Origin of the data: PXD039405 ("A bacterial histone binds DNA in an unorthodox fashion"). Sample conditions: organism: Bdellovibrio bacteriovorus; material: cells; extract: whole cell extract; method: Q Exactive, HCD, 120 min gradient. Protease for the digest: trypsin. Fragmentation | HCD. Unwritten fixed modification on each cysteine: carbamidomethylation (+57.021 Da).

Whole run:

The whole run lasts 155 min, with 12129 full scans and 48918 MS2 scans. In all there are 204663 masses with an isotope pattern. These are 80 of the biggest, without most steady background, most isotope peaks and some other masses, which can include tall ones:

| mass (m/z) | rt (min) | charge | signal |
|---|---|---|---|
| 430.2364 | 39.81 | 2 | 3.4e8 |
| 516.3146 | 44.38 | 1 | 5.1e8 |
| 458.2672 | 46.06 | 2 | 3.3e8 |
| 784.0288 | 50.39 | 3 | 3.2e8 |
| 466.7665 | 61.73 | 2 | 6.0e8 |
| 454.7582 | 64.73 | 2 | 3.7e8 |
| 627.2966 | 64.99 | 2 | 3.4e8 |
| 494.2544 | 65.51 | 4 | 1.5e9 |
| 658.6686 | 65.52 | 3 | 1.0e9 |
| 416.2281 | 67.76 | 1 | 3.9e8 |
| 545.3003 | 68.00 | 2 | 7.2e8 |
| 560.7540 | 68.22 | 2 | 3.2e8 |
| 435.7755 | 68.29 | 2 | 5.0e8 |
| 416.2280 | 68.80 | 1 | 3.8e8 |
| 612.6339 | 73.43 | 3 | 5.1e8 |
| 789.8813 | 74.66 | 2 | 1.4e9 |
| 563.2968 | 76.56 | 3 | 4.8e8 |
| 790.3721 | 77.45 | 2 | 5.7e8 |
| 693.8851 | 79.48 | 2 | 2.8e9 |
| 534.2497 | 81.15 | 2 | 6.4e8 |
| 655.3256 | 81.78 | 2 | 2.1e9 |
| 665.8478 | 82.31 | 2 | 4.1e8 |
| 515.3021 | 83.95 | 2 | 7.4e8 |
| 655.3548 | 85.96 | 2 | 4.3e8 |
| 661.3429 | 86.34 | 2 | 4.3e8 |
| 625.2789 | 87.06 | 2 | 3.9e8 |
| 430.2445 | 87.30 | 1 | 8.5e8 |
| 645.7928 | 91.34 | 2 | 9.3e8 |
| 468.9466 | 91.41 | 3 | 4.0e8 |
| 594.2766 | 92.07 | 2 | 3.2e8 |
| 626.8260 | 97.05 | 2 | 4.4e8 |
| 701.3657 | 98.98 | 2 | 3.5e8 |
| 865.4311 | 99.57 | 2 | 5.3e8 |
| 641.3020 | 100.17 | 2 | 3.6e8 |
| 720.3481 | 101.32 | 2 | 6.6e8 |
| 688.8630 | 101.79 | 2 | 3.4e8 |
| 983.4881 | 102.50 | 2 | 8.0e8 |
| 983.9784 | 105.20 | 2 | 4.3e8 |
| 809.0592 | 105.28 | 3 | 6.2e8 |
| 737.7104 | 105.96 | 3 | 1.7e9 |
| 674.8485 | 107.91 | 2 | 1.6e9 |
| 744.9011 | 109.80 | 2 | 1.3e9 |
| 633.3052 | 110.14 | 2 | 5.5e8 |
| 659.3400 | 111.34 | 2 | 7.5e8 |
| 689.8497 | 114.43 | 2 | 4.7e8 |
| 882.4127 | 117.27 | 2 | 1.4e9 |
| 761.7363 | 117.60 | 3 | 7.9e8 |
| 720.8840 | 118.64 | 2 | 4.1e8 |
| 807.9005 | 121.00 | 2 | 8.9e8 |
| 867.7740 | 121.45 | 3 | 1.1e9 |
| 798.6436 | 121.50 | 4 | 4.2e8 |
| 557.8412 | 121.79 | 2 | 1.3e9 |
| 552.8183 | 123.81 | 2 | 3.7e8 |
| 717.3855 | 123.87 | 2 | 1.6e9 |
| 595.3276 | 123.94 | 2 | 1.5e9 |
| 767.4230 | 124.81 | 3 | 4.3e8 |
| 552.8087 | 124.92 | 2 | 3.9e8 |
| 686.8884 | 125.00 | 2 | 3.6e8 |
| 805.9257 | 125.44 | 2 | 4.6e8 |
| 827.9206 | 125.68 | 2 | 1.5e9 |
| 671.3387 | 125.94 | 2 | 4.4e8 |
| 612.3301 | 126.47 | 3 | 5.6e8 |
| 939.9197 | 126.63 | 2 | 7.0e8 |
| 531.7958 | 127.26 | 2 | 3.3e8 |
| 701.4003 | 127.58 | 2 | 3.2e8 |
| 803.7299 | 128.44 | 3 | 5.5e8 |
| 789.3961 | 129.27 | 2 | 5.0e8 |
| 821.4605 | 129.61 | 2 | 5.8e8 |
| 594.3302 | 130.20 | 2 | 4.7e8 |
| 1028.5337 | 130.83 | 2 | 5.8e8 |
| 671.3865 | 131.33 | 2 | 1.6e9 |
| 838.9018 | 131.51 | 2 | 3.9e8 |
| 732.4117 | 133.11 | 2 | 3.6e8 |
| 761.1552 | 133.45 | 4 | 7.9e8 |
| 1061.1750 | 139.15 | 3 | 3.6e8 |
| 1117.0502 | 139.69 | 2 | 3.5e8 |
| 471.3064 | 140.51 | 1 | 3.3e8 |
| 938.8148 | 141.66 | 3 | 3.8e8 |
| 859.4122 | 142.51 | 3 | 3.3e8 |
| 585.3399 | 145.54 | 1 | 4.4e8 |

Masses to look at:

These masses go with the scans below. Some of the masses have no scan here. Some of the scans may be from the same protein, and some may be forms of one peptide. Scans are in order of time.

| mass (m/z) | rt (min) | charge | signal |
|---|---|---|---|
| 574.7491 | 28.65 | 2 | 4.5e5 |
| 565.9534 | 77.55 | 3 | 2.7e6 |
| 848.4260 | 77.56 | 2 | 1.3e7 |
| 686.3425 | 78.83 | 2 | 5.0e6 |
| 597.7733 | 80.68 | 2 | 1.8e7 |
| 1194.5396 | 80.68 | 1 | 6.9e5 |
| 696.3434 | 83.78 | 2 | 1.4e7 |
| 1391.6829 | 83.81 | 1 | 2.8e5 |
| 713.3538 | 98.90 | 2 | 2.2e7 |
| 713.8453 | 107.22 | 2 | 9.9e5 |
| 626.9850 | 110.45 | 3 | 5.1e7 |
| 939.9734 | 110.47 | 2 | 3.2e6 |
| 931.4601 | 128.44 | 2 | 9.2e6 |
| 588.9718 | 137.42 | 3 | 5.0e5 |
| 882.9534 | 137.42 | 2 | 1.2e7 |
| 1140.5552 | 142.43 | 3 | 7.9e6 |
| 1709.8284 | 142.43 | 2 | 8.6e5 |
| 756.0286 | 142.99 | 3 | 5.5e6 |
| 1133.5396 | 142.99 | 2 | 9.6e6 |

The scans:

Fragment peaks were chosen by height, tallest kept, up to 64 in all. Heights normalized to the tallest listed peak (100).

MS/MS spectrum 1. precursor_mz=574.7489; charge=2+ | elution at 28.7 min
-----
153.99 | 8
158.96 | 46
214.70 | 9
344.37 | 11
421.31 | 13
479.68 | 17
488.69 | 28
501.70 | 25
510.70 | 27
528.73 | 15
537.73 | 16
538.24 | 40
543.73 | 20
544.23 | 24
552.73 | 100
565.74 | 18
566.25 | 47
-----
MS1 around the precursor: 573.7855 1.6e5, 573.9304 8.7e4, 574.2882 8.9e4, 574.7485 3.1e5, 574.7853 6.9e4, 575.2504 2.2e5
Leading candidate: not identified

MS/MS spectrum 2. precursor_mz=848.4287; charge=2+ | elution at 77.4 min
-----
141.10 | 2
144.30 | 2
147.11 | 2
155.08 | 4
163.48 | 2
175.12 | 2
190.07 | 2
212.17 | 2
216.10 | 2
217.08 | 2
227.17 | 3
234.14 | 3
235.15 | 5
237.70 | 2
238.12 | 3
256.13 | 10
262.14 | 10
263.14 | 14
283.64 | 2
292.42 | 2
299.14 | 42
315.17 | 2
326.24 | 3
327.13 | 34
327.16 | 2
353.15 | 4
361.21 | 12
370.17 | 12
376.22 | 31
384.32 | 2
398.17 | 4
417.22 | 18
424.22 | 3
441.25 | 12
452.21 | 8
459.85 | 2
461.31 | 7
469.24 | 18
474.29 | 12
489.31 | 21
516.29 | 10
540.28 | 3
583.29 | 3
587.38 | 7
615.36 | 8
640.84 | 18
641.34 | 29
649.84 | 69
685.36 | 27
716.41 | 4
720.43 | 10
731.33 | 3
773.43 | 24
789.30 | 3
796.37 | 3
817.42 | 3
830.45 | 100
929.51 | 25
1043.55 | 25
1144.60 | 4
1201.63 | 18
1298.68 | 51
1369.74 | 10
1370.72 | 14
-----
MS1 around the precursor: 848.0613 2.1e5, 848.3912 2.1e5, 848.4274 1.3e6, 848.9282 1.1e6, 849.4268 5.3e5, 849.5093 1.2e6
Leading candidate: YYAPGTNVGGTVVGGQR
How sure: high, 99%
Assigned peaks:
- 155.08: int(PG)
- 175.12: y1
- 216.10: int(TN)
- 238.12: int(PGT-H2O)
- 256.13: int(PGT)
- 299.14: a2
- 315.17: int(TNV)
- 327.13: b2
- 327.16: int(APGT)
- 370.17: a3
- 398.17: b3
- 417.22: y4
- 469.24: int(PGTNV)
- 516.29: y5
- 615.36: y6
- 640.84: y14-H2O++
- 641.34: y14-NH3++
- 649.84: y14++
- 685.36: y15++
- 716.41: y7
- 773.43: y8
- 830.45: y9
- 929.51: y10
- 1043.55: y11
- 1144.60: y12
- 1201.63: y13
- 1298.68: y14
- 1369.74: y15

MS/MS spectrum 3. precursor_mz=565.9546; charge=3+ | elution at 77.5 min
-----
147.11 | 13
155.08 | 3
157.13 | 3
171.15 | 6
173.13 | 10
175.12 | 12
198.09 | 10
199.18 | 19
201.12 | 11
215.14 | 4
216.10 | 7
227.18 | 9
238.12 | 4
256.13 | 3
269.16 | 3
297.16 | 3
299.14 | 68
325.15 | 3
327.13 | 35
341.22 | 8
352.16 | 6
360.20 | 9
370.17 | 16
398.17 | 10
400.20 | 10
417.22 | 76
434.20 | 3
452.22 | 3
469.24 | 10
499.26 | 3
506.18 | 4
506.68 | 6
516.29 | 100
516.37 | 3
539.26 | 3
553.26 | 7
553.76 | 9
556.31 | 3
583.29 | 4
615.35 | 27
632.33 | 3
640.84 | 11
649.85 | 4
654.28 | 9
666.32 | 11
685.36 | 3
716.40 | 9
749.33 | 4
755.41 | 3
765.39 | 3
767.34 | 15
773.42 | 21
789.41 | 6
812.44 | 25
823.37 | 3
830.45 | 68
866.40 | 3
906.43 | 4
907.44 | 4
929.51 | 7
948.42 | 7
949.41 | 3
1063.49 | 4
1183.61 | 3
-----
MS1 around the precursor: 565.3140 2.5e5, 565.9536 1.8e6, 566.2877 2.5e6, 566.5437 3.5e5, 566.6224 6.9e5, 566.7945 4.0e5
The same neutral mass as scan 2, at another charge and at about the same time. Shared peaks include scan 2's y5, y6, y7, y8, y9, y10, y14++ and y15++.
Leading candidate: YYAPGTNVGGTVVGGQR
How sure: high, 99%
Assigned peaks:
- 155.08: int(PG)
- 173.13: int(TV-CO)
- 175.12: y1
- 198.09: int(TN-H2O)
- 201.12: int(TV)
- 216.10: int(TN)
- 238.12: int(PGT-H2O)
- 256.13: int(PGT)
- 299.14: a2
- 327.13: b2
- 360.20: y3
- 370.17: a3
- 398.17: b3
- 400.20: y4-NH3
- 417.22: y4
- 469.24: int(PGTNV)
- 499.26: y5-NH3
- 516.29: y5
- 615.35: y6
- 640.84: y14-H2O++
- 649.85: y14++
- 685.36: y15++
- 716.40: y7
- 749.33: b7-H2O
- 755.41: y8-H2O
- 767.34: b7
- 773.42: y8
- 812.44: y9-H2O
- 830.45: y9
- 866.40: b8
- 929.51: y10
- 1063.49: b11-H2O
- 1183.61: y13-H2O

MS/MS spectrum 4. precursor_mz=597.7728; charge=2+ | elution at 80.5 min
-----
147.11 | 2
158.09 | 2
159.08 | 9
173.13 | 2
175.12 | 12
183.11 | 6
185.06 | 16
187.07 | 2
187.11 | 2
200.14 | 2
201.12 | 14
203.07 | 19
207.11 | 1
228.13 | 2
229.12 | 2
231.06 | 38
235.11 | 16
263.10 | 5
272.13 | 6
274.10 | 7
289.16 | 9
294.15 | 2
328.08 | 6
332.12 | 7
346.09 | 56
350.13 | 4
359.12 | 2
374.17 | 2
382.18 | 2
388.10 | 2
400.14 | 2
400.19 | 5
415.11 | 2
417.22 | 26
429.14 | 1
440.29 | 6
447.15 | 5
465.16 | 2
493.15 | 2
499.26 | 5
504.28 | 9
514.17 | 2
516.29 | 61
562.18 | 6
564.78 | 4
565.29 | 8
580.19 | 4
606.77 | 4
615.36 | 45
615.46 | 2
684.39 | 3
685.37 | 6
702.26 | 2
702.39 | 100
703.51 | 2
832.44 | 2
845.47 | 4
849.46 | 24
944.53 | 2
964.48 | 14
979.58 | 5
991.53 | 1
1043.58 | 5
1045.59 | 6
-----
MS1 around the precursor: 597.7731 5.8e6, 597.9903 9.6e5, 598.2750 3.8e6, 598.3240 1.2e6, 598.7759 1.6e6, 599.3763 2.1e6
Leading candidate: DDDFSVVQNR
How sure: high, 99%
Assigned peaks:
- 158.09: y1-NH3
- 175.12: y1
- 187.11: int(SV)
- 200.14: int(VQ-CO)
- 203.07: a2
- 207.11: int(FS-CO)
- 228.13: int(VQ)
- 231.06: b2
- 235.11: int(FS)
- 263.10: int(DF)
- 272.13: y2-NH3
- 289.16: y2
- 328.08: b3-H2O
- 332.12: int(DFS-H2O)
- 346.09: b3
- 350.13: int(DFS)
- 400.19: y3-NH3
- 417.22: y3
- 465.16: a4
- 493.15: b4
- 499.26: y4-NH3
- 516.29: y4
- 562.18: b5-H2O
- 580.19: b5
- 615.36: y5
- 685.37: y6-NH3
- 702.39: y6
- 849.46: y7
- 964.48: y8

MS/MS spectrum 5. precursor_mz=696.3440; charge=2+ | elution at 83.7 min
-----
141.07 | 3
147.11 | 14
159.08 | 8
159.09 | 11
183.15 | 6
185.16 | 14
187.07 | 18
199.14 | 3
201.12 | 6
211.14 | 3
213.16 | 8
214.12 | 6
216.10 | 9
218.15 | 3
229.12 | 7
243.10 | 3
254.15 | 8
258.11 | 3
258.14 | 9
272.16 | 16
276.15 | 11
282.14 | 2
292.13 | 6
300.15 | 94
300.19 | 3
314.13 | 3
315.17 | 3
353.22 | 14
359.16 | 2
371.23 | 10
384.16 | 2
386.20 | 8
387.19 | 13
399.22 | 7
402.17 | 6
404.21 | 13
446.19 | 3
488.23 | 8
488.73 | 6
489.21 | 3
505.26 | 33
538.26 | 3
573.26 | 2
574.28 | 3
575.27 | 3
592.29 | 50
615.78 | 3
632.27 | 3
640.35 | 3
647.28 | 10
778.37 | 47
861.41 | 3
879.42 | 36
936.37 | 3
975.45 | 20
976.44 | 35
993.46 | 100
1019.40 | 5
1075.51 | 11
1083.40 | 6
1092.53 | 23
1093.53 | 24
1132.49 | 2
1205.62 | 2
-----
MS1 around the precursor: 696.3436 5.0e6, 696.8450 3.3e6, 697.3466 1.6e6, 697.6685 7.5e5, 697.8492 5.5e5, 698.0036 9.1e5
Leading candidate: ADLVNTWSTQEK
How sure: high, 99%
Assigned peaks:
- 147.11: y1
- 159.08: a2
- 159.09: immonium W
- 185.16: int(LV-CO)
- 187.07: b2
- 201.12: int(DL-CO)
- 213.16: int(LV)
- 214.12: int(VN)
- 216.10: int(NT)
- 229.12: int(DL)
- 258.11: int(QE)
- 258.14: y2-H2O
- 272.16: a3
- 276.15: y2
- 282.14: b3-H2O
- 300.15: b3
- 315.17: int(VNT)
- 359.16: int(TQE)
- 371.23: a4
- 386.20: y3-H2O
- 387.19: y3-NH3
- 399.22: b4
- 404.21: y3
- 446.19: int(STQE)
- 488.23: y4-NH3
- 489.21: int(NTWS)
- 505.26: y4
- 538.26: y9-NH3++
- 574.28: y5-H2O
- 592.29: y5
- 778.37: y6
- 861.41: y7-H2O
- 879.42: y7
- 975.45: y8-H2O
- 976.44: y8-NH3
- 993.46: y8
- 1075.51: y9-NH3
- 1092.53: y9
- 1093.53: y9 isotope
- 1205.62: y10

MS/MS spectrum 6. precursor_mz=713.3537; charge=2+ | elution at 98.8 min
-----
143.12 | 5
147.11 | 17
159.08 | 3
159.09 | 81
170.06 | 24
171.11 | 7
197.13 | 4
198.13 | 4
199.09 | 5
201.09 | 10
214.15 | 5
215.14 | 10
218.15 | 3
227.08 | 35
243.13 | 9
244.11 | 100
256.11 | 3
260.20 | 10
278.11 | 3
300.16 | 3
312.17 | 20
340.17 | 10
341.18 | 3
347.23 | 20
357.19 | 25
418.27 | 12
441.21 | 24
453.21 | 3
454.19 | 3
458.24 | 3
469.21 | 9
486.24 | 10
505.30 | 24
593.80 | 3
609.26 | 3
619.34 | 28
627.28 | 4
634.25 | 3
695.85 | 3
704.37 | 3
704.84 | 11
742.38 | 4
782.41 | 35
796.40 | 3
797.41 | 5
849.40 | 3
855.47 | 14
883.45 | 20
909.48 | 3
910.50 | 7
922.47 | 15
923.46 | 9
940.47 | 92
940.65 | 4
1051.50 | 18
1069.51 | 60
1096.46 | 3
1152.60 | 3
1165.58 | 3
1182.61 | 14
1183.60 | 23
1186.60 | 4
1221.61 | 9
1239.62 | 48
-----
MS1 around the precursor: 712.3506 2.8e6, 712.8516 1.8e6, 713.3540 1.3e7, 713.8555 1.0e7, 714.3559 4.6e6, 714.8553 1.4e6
Leading candidate: WGLEGTYNSASLK
How sure: high, 99%
Assigned peaks:
- 143.12: int(GL-CO)
- 147.11: y1
- 159.08: int(GT)
- 159.09: immonium W
- 171.11: int(GL)
- 215.14: int(LE-CO)
- 243.13: int(LE)
- 244.11: b2
- 260.20: y2
- 278.11: int(YN)
- 300.16: int(GLE)
- 347.23: y3
- 357.19: b3
- 418.27: y4
- 458.24: a4
- 486.24: b4
- 505.30: y5
- 619.34: y6
- 704.84: p-NH3++
- 782.41: y7
- 883.45: y8
- 922.47: y9-H2O
- 940.47: y9
- 1069.51: y10
- 1165.58: y11-NH3
- 1221.61: y12-H2O
- 1239.62: y12

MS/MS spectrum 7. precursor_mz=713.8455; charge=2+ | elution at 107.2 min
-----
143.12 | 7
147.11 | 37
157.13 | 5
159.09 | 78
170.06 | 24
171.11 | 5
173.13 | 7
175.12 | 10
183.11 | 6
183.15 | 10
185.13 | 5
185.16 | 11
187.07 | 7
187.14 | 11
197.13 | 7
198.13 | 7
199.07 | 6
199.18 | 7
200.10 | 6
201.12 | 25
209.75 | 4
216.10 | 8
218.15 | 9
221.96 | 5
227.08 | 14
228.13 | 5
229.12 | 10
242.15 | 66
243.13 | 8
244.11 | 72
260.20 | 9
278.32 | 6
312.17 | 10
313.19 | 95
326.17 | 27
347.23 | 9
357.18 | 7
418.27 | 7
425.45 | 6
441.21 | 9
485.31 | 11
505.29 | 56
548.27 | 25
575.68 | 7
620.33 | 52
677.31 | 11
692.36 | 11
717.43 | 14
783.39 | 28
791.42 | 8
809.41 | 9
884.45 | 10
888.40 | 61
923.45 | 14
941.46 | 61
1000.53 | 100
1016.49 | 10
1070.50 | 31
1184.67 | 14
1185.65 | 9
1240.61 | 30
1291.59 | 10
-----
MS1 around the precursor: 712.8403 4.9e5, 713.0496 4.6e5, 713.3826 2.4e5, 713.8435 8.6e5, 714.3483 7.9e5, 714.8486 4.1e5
Against scan 6, the neutral mass is about 0.98 Da heavier. Recurring here: that scan's b2, y1, y2, y3, y4 and y5. Shifted by that mass: that scan's y6 to 620.33, y7 to 783.39, y8 to 884.45, y9 to 941.46, y10 to 1070.50.
Leading candidate: WGLEGTYN[Deamidated]SASLK
How sure: high, 99%
Assigned peaks:
- 147.11: y1
- 159.09: immonium W
- 244.11: b2
- 260.20: y2
- 347.23: y3
- 357.18: int(GLEG)
- 418.27: y4
- 505.29: y5
- 620.33: y6
- 783.39: y7
- 884.45: y8
- 923.45: y9-H2O
- 941.46: y9
- 1070.50: y10
- 1240.61: y12

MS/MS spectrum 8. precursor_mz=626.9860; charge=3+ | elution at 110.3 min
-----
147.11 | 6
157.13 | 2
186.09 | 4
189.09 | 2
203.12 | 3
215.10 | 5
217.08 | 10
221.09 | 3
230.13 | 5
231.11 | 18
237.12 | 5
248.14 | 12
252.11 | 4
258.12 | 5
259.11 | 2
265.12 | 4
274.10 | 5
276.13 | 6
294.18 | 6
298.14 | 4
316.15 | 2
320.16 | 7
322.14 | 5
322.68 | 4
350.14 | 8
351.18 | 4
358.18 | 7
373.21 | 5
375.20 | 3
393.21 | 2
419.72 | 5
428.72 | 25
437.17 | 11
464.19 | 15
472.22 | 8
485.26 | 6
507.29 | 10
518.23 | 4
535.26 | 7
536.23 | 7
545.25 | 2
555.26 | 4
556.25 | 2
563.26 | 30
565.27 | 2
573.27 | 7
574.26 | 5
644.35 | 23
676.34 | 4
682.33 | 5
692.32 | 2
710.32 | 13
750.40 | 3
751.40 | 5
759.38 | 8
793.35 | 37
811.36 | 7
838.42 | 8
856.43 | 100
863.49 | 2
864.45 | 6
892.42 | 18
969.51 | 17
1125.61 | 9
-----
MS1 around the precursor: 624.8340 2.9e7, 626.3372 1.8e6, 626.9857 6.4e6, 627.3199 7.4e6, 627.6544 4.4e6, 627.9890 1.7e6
Leading candidate: QFVDTYGVIPDHNVFK
How sure: high, 99%
Assigned peaks:
- 147.11: y1
- 189.09: int(DT-CO)
- 215.10: int(VD)
- 217.08: int(DT)
- 221.09: int(YG)
- 237.12: int(TY-CO)
- 248.14: a2
- 252.11: int(HN)
- 258.12: b2-H2O
- 259.11: b2-NH3
- 265.12: int(TY)
- 276.13: b2
- 294.18: y2
- 298.14: int(VDT-H2O)
- 316.15: int(VDT)
- 320.16: int(YGV)
- 322.14: int(TYG)
- 322.68: y5++
- 350.14: int(PDH)
- 351.18: int(HNV)
- 358.18: b3-NH3
- 375.20: b3
- 419.72: y7-H2O++
- 428.72: y7++
- 437.17: int(DTYG)
- 464.19: int(PDHN)
- 472.22: b4-H2O
- 485.26: y8++
- 507.29: y4
- 563.26: int(PDHNV)
- 573.27: b5-H2O
- 574.26: b5-NH3
- 644.35: y5
- 759.38: y6
- 793.35: b7-H2O
- 811.36: b7
- 838.42: y7-H2O
- 856.43: y7
- 892.42: b8-H2O
- 969.51: y8
- 1125.61: y10

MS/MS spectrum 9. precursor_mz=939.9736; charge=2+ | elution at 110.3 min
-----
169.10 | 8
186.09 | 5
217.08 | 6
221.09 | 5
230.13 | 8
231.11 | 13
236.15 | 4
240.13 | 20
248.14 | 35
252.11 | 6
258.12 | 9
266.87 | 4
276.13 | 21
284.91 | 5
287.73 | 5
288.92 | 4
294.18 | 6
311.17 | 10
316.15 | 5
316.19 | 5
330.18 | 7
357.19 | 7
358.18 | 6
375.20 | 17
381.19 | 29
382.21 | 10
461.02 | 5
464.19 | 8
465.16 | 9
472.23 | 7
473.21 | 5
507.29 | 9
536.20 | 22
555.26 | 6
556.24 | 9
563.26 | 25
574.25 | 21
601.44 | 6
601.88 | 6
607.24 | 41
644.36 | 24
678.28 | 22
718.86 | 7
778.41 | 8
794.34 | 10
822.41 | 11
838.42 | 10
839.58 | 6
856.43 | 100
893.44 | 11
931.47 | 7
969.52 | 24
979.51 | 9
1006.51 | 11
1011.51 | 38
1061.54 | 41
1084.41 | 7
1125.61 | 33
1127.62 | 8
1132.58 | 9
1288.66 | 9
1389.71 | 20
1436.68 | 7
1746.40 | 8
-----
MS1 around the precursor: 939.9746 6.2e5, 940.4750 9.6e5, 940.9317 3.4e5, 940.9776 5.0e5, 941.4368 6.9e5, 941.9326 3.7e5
Same neutral mass as scan 8, in a different charge state and at about the same time. Shared peaks include that scan's b2, b3, y2, y4, y5, y7, y8 and y10.
Leading candidate: QFVDTYGVIPDHNVFK
How sure: high, 99%
Assigned peaks:
- 217.08: int(DT)
- 221.09: int(YG)
- 248.14: a2
- 252.11: int(HN)
- 258.12: b2-H2O
- 276.13: b2
- 294.18: y2
- 316.15: int(VDT)
- 357.19: b3-H2O
- 358.18: b3-NH3
- 375.20: b3
- 464.19: int(PDHN)
- 472.23: b4-H2O
- 473.21: b4-NH3
- 507.29: y4
- 563.26: int(PDHNV)
- 574.25: b5-NH3
- 644.36: y5
- 794.34: b7-NH3
- 838.42: y7-H2O
- 856.43: y7
- 931.47: p-NH3++
- 969.52: y8
- 1006.51: b9-NH3
- 1125.61: y10
- 1288.66: y11
- 1389.71: y12

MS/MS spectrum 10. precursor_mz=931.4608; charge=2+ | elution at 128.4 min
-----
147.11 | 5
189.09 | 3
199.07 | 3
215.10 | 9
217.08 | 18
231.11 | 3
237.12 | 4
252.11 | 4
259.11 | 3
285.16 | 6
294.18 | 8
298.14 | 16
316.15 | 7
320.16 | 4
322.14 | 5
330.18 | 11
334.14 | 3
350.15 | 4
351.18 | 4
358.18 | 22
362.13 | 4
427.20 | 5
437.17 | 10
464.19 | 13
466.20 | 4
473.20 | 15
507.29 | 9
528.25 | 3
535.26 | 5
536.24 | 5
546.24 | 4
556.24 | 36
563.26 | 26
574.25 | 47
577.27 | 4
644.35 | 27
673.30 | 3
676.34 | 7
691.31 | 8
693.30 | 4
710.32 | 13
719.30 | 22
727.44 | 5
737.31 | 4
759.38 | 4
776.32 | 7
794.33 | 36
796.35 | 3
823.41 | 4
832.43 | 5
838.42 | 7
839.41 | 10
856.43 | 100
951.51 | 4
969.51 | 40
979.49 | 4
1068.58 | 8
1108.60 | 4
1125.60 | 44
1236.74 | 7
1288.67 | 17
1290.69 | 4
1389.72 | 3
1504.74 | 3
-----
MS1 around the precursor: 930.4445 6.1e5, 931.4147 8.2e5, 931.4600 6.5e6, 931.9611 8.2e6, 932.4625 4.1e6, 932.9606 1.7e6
Compared with scan 9, the neutral mass is about 17.03 Da lighter. Shared peaks include scan 9's y2, y4, y5, y7, y8, y10, y11 and y12. Moved by the same mass: that scan's b2 to 259.11, b3 to 358.18.
Leading candidate: [Gln->pyro-Glu]-QFVDTYGVIPDHNVFK
How sure: high, 99%
Assigned peaks:
- 147.11: y1
- 189.09: int(DT-CO)
- 199.07: int(DT-H2O)
- 215.10: int(VD)
- 217.08: int(DT)
- 231.11: a2
- 252.11: int(HN)
- 259.11: b2
- 294.18: y2
- 298.14: int(VDT-H2O)
- 316.15: int(VDT)
- 320.16: int(YGV)
- 322.14: int(TYG)
- 330.18: a3
- 350.15: int(PDH)
- 351.18: int(HNV)
- 358.18: b3
- 437.17: int(DTYG)
- 464.19: int(PDHN)
- 473.20: b4
- 507.29: y4
- 556.24: b5-H2O
- 563.26: int(PDHNV)
- 574.25: b5
- 644.35: y5
- 710.32: int(PDHNVF)
- 719.30: b6-H2O
- 737.31: b6
- 759.38: y6
- 776.32: b7-H2O
- 794.33: b7
- 838.42: y7-H2O
- 856.43: y7
- 951.51: y8-H2O
- 969.51: y8
- 1068.58: y9
- 1125.60: y10
- 1288.67: y11
- 1389.72: y12
- 1504.74: y13

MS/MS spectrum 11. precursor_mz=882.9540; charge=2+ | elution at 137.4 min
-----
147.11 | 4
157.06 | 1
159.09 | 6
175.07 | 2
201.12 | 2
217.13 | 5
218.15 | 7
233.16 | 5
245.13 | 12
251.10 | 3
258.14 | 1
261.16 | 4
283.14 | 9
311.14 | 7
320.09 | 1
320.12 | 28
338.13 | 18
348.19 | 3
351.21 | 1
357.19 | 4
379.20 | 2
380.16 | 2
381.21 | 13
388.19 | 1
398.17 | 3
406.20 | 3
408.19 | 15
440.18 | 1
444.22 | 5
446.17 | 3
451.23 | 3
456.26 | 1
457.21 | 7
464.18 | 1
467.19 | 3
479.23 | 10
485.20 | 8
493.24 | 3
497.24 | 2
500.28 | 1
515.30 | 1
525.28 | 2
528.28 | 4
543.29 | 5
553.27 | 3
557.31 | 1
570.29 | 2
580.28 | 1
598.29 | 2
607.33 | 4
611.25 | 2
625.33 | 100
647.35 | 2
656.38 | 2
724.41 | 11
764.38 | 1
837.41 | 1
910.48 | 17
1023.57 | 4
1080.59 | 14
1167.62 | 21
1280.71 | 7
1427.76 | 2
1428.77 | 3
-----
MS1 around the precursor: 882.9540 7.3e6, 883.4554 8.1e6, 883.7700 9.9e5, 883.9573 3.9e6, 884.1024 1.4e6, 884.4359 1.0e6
Leading candidate: SSYFLSGIWVPFYAK
How sure: high, 99%
Assigned peaks:
- 147.11: y1
- 157.06: b2-H2O
- 159.09: immonium W
- 175.07: b2
- 201.12: y2-NH3
- 217.13: int(PF-CO)
- 218.15: y2
- 233.16: int(FL-CO)
- 245.13: int(PF)
- 251.10: int(SY)
- 258.14: int(LSG)
- 261.16: int(FL)
- 283.14: int(YF-CO)
- 311.14: int(YF)
- 320.12: b3-H2O
- 338.13: b3
- 348.19: int(FLS)
- 357.19: int(GIW)
- 380.16: int(SYF-H2O)
- 381.21: y3
- 398.17: int(SYF)
- 408.19: int(PFY)
- 444.22: int(SGIW)
- 456.26: int(GIWV)
- 457.21: a4
- 467.19: b4-H2O
- 479.23: int(PFYA)
- 485.20: b4
- 528.28: y4
- 570.29: a5
- 580.28: b5-H2O
- 598.29: b5
- 625.33: y5
- 724.41: y6
- 837.41: b8-H2O
- 910.48: y7
- 1023.57: y8
- 1080.59: y9
- 1167.62: y10
- 1280.71: y11
- 1427.76: y12
- 1428.77: y12 isotope

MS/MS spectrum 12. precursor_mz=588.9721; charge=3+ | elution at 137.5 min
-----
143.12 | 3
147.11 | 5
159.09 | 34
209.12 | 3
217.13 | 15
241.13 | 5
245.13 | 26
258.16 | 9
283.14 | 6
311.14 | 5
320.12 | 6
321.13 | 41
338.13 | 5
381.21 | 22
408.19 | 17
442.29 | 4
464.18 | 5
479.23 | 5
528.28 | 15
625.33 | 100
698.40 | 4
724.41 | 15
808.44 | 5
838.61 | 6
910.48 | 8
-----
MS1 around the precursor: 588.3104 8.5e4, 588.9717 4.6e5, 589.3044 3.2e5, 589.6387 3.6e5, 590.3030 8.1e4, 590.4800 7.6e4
Same neutral mass as scan 11, at another charge and at about the same time. Shared peaks include scan 11's y1, y3, y4, y5 and y7.
Leading candidate: SSYFLSGIWVPFYAK
How sure: high, 99%
Assigned peaks:
- 147.11: y1
- 159.09: immonium W
- 217.13: int(PF-CO)
- 245.13: int(PF)
- 283.14: int(YF-CO)
- 311.14: int(YF)
- 320.12: b3-H2O
- 381.21: y3
- 408.19: int(PFY)
- 479.23: int(PFYA)
- 528.28: y4
- 625.33: y5
- 910.48: y7

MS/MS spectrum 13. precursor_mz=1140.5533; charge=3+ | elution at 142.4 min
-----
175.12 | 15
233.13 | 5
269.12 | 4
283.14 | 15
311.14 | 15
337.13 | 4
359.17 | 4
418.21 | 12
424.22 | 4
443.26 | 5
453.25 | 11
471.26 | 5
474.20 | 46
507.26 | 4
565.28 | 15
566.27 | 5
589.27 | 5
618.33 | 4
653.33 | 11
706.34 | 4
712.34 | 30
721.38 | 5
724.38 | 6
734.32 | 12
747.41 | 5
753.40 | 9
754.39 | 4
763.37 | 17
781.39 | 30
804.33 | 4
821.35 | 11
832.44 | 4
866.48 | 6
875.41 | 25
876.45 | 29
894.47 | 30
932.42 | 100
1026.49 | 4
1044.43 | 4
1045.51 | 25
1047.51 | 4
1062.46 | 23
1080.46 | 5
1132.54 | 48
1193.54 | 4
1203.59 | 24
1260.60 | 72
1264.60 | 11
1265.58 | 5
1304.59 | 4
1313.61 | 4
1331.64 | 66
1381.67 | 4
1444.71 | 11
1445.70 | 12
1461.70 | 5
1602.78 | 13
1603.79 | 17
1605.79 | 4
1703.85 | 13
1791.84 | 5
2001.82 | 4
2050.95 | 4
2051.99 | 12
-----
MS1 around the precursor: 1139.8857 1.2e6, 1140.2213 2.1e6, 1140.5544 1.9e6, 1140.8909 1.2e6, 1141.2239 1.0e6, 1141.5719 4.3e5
Leading candidate: FYLTGAAGIPFNDPYSTGTIAGASLGYFFNER via the M+2 peak
How sure: fairly high, 95%
Not ruled out: FYLTGAAGIPFN[Deamidated]DPYSTGTIAGASLGYFFNER via the M+1 peak [very low, 5%]
Assigned peaks (top candidate):
- 175.12: y1
- 283.14: y4++
- 311.14: b2
- 359.17: int(PFN)
- 418.21: y3
- 424.22: b3
- 474.20: int(PFND)
- 507.26: b4-H2O
- 565.28: y4
- 653.33: b6
- 712.34: y5
- 724.38: b7
- 734.32: int(PFNDPY)
- 753.40: a8
- 763.37: b8-H2O
- 781.39: b8
- 866.48: a9
- 875.41: y6
- 876.45: b9-H2O
- 894.47: b9
- 932.42: y7
- 1045.51: y8
- 1132.54: y9
- 1203.59: y10
- 1260.60: y11
- 1313.61: y12-H2O
- 1331.64: y12
- 1444.71: y13
- 1445.70: y13 isotope
- 1602.78: y15
- 1603.79: y15 isotope
- 1703.85: y16

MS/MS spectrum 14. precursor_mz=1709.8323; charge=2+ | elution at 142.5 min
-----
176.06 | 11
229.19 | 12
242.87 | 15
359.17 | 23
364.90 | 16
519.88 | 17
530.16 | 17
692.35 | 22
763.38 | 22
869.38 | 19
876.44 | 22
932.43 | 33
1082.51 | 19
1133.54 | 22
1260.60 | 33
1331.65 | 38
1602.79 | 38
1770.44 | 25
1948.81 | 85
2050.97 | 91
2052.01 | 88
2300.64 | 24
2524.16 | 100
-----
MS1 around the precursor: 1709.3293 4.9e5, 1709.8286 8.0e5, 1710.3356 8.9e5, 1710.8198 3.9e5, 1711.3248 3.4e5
Leading candidate: FYLTGAAGIPFNDPYSTGTIAGASLGYFFNER via the M+1 peak
How sure: low, 60%
Assigned peaks:
- 359.17: int(PFN)
- 763.38: b8-H2O
- 932.43: y7
- 1260.60: y11
- 1331.65: y12
- 1602.79: y15
- 2050.97: y19
- 2524.16: y23

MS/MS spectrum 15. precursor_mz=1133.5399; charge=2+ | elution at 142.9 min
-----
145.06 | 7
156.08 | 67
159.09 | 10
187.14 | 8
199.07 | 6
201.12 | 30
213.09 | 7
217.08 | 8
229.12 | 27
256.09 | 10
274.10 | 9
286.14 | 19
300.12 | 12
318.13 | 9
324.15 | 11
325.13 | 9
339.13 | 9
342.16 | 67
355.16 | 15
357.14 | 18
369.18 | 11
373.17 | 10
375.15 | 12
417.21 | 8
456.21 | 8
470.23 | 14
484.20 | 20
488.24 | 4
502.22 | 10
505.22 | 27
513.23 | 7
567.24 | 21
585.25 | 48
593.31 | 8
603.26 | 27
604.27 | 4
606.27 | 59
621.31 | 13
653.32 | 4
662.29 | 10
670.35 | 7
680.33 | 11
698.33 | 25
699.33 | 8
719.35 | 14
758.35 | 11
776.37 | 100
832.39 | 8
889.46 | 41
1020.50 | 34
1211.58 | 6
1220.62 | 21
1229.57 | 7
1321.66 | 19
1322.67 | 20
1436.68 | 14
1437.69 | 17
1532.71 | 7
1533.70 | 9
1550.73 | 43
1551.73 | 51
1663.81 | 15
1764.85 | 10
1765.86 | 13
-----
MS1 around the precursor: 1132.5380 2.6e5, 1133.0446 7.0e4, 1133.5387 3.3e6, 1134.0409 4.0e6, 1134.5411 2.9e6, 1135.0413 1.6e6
Leading candidate: DLGSETINDTSLMIGITYWH
How sure: fairly high, 90%
Not ruled out: DLGSETINDTSLMIGLTYWH [very low, 10%]
Assigned peaks (top candidate):
- 145.06: int(GS)
- 156.08: y1
- 159.09: immonium W
- 199.07: int(SE-H2O)
- 201.12: a2
- 217.08: int(SE)
- 229.12: b2
- 256.09: int(GSE-H2O)
- 274.10: int(GSE)
- 286.14: b3
- 300.12: int(SET-H2O)
- 318.13: int(SET)
- 324.15: y2-H2O
- 342.16: y2
- 355.16: b4-H2O
- 373.17: b4
- 375.15: int(GSET)
- 484.20: b5-H2O
- 502.22: b5
- 505.22: y3
- 585.25: b6-H2O
- 603.26: b6
- 606.27: y4
- 698.33: b7-H2O
- 719.35: y5
- 758.35: y6-H2O
- 776.37: y6
- 889.46: y7
- 1020.50: y8
- 1220.62: y10
- 1229.57: b12-NH3
- 1321.66: y11
- 1322.67: y11 isotope
- 1436.68: y12
- 1437.69: y12 isotope
- 1532.71: y13-H2O
- 1533.70: y13-NH3
- 1550.73: y13
- 1551.73: y13 isotope
- 1663.81: y14
- 1764.85: y15
- 1765.86: y15 isotope

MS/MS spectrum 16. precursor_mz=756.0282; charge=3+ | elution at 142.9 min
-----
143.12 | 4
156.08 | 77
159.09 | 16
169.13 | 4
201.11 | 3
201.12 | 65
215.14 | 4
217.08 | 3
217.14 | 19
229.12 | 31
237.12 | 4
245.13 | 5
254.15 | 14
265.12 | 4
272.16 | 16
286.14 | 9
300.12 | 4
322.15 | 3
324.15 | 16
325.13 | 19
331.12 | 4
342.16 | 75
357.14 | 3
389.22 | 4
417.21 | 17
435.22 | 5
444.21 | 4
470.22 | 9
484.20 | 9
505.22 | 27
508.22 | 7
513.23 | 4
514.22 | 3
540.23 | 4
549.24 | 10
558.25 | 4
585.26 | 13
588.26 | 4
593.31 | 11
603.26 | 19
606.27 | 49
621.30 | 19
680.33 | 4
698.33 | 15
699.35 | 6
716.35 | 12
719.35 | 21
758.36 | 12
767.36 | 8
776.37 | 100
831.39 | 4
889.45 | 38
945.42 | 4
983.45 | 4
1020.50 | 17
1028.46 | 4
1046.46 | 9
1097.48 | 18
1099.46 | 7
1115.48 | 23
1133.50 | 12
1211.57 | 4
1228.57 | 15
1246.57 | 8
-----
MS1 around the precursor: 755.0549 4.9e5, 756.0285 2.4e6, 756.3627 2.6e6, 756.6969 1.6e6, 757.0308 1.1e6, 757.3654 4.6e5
The same neutral mass as scan 15, at another charge and at about the same time. The peaks in common include that scan's y1, y2, y3, y4, y5, y6, y7 and y8.
Leading candidate: DLGSETINDTSLMIGITYWH
How sure: fairly high, 90%
Not ruled out: DLGSETINDTSLMIGLTYWH [very low, 10%]
Assigned peaks (top candidate):
- 156.08: y1
- 159.09: immonium W
- 201.12: a2
- 215.14: int(TI)
- 217.08: int(SE)
- 217.14: int(LM-CO)
- 229.12: b2
- 237.12: int(TY-CO)
- 245.13: int(LM)
- 254.15: int(GIT-H2O)
- 265.12: int(TY)
- 272.16: int(GIT)
- 286.14: b3
- 324.15: y2-H2O
- 331.12: int(NDT)
- 342.16: y2
- 435.22: int(GITY)
- 444.21: int(TIND)
- 484.20: b5-H2O
- 505.22: y3
- 585.26: b6-H2O
- 588.26: y4-H2O
- 603.26: b6
- 606.27: y4
- 698.33: b7-H2O
- 716.35: b7
- 719.35: y5
- 758.36: y6-H2O
- 767.36: y13-NH3++
- 776.37: y6
- 889.45: y7
- 945.42: b9
- 1020.50: y8
- 1028.46: b10-H2O
- 1046.46: b10
- 1115.48: b11-H2O
- 1133.50: b11
- 1228.57: b12-H2O
- 1246.57: b12

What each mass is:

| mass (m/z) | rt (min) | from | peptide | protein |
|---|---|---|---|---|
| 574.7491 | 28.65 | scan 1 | unknown | - |
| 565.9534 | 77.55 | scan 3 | YYAPGTNVGGTVVGGQR | Outer membrane protein beta-barrel domain-containing protein (Q6MMZ4) |
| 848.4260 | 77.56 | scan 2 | YYAPGTNVGGTVVGGQR | Outer membrane protein beta-barrel domain-containing protein (Q6MMZ4) |
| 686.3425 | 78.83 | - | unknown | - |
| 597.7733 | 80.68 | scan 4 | DDDFSVVQNR | Outer membrane protein beta-barrel domain-containing protein (Q6MMZ4) |
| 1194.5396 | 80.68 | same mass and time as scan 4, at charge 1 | DDDFSVVQNR | Outer membrane protein beta-barrel domain-containing protein (Q6MMZ4) |
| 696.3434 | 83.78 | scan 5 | ADLVNTWSTQEK | Outer membrane protein beta-barrel domain-containing protein (Q6MMZ4) |
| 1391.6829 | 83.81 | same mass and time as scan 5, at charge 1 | ADLVNTWSTQEK | Outer membrane protein beta-barrel domain-containing protein (Q6MMZ4) |
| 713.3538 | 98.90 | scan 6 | WGLEGTYNSASLK | Outer membrane protein beta-barrel domain-containing protein (Q6MMZ4) |
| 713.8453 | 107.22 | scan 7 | WGLEGTYN[Deamidated]SASLK | Outer membrane protein beta-barrel domain-containing protein (Q6MMZ4) |
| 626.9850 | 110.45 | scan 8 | QFVDTYGVIPDHNVFK | Outer membrane protein beta-barrel domain-containing protein (Q6MMZ4) |
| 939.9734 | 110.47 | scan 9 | QFVDTYGVIPDHNVFK | Outer membrane protein beta-barrel domain-containing protein (Q6MMZ4) |
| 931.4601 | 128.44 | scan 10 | [Gln->pyro-Glu]-QFVDTYGVIPDHNVFK | Outer membrane protein beta-barrel domain-containing protein (Q6MMZ4) |
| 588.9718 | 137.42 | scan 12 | SSYFLSGIWVPFYAK | Outer membrane protein beta-barrel domain-containing protein (Q6MMZ4) |
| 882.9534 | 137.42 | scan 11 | SSYFLSGIWVPFYAK | Outer membrane protein beta-barrel domain-containing protein (Q6MMZ4) |
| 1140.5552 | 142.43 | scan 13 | FYLTGAAGIPFNDPYSTGTIAGASLGYFFNER via the M+2 peak | Outer membrane protein beta-barrel domain-containing protein (Q6MMZ4) |
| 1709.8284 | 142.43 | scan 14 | FYLTGAAGIPFNDPYSTGTIAGASLGYFFNER via the M+1 peak (uncertain) | Outer membrane protein beta-barrel domain-containing protein (Q6MMZ4), if the peptide is right |
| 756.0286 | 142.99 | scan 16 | DLGSETINDTSLMIGITYWH | Outer membrane protein beta-barrel domain-containing protein (Q6MMZ4) |
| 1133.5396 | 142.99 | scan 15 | DLGSETINDTSLMIGITYWH | Outer membrane protein beta-barrel domain-containing protein (Q6MMZ4) |

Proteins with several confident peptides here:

- Scans 2, 3, 4, 5, 6, 7, 8, 9, 10, 11, 12, 13, 15 and 16: 8 peptides of Outer membrane protein beta-barrel domain-containing protein (Bd1475, Q6MMZ4). These scans cover residues 48-57, 65-109, 116-146, 204-215 and 218-254 of its 254 residues. Scan 14 may belong here too.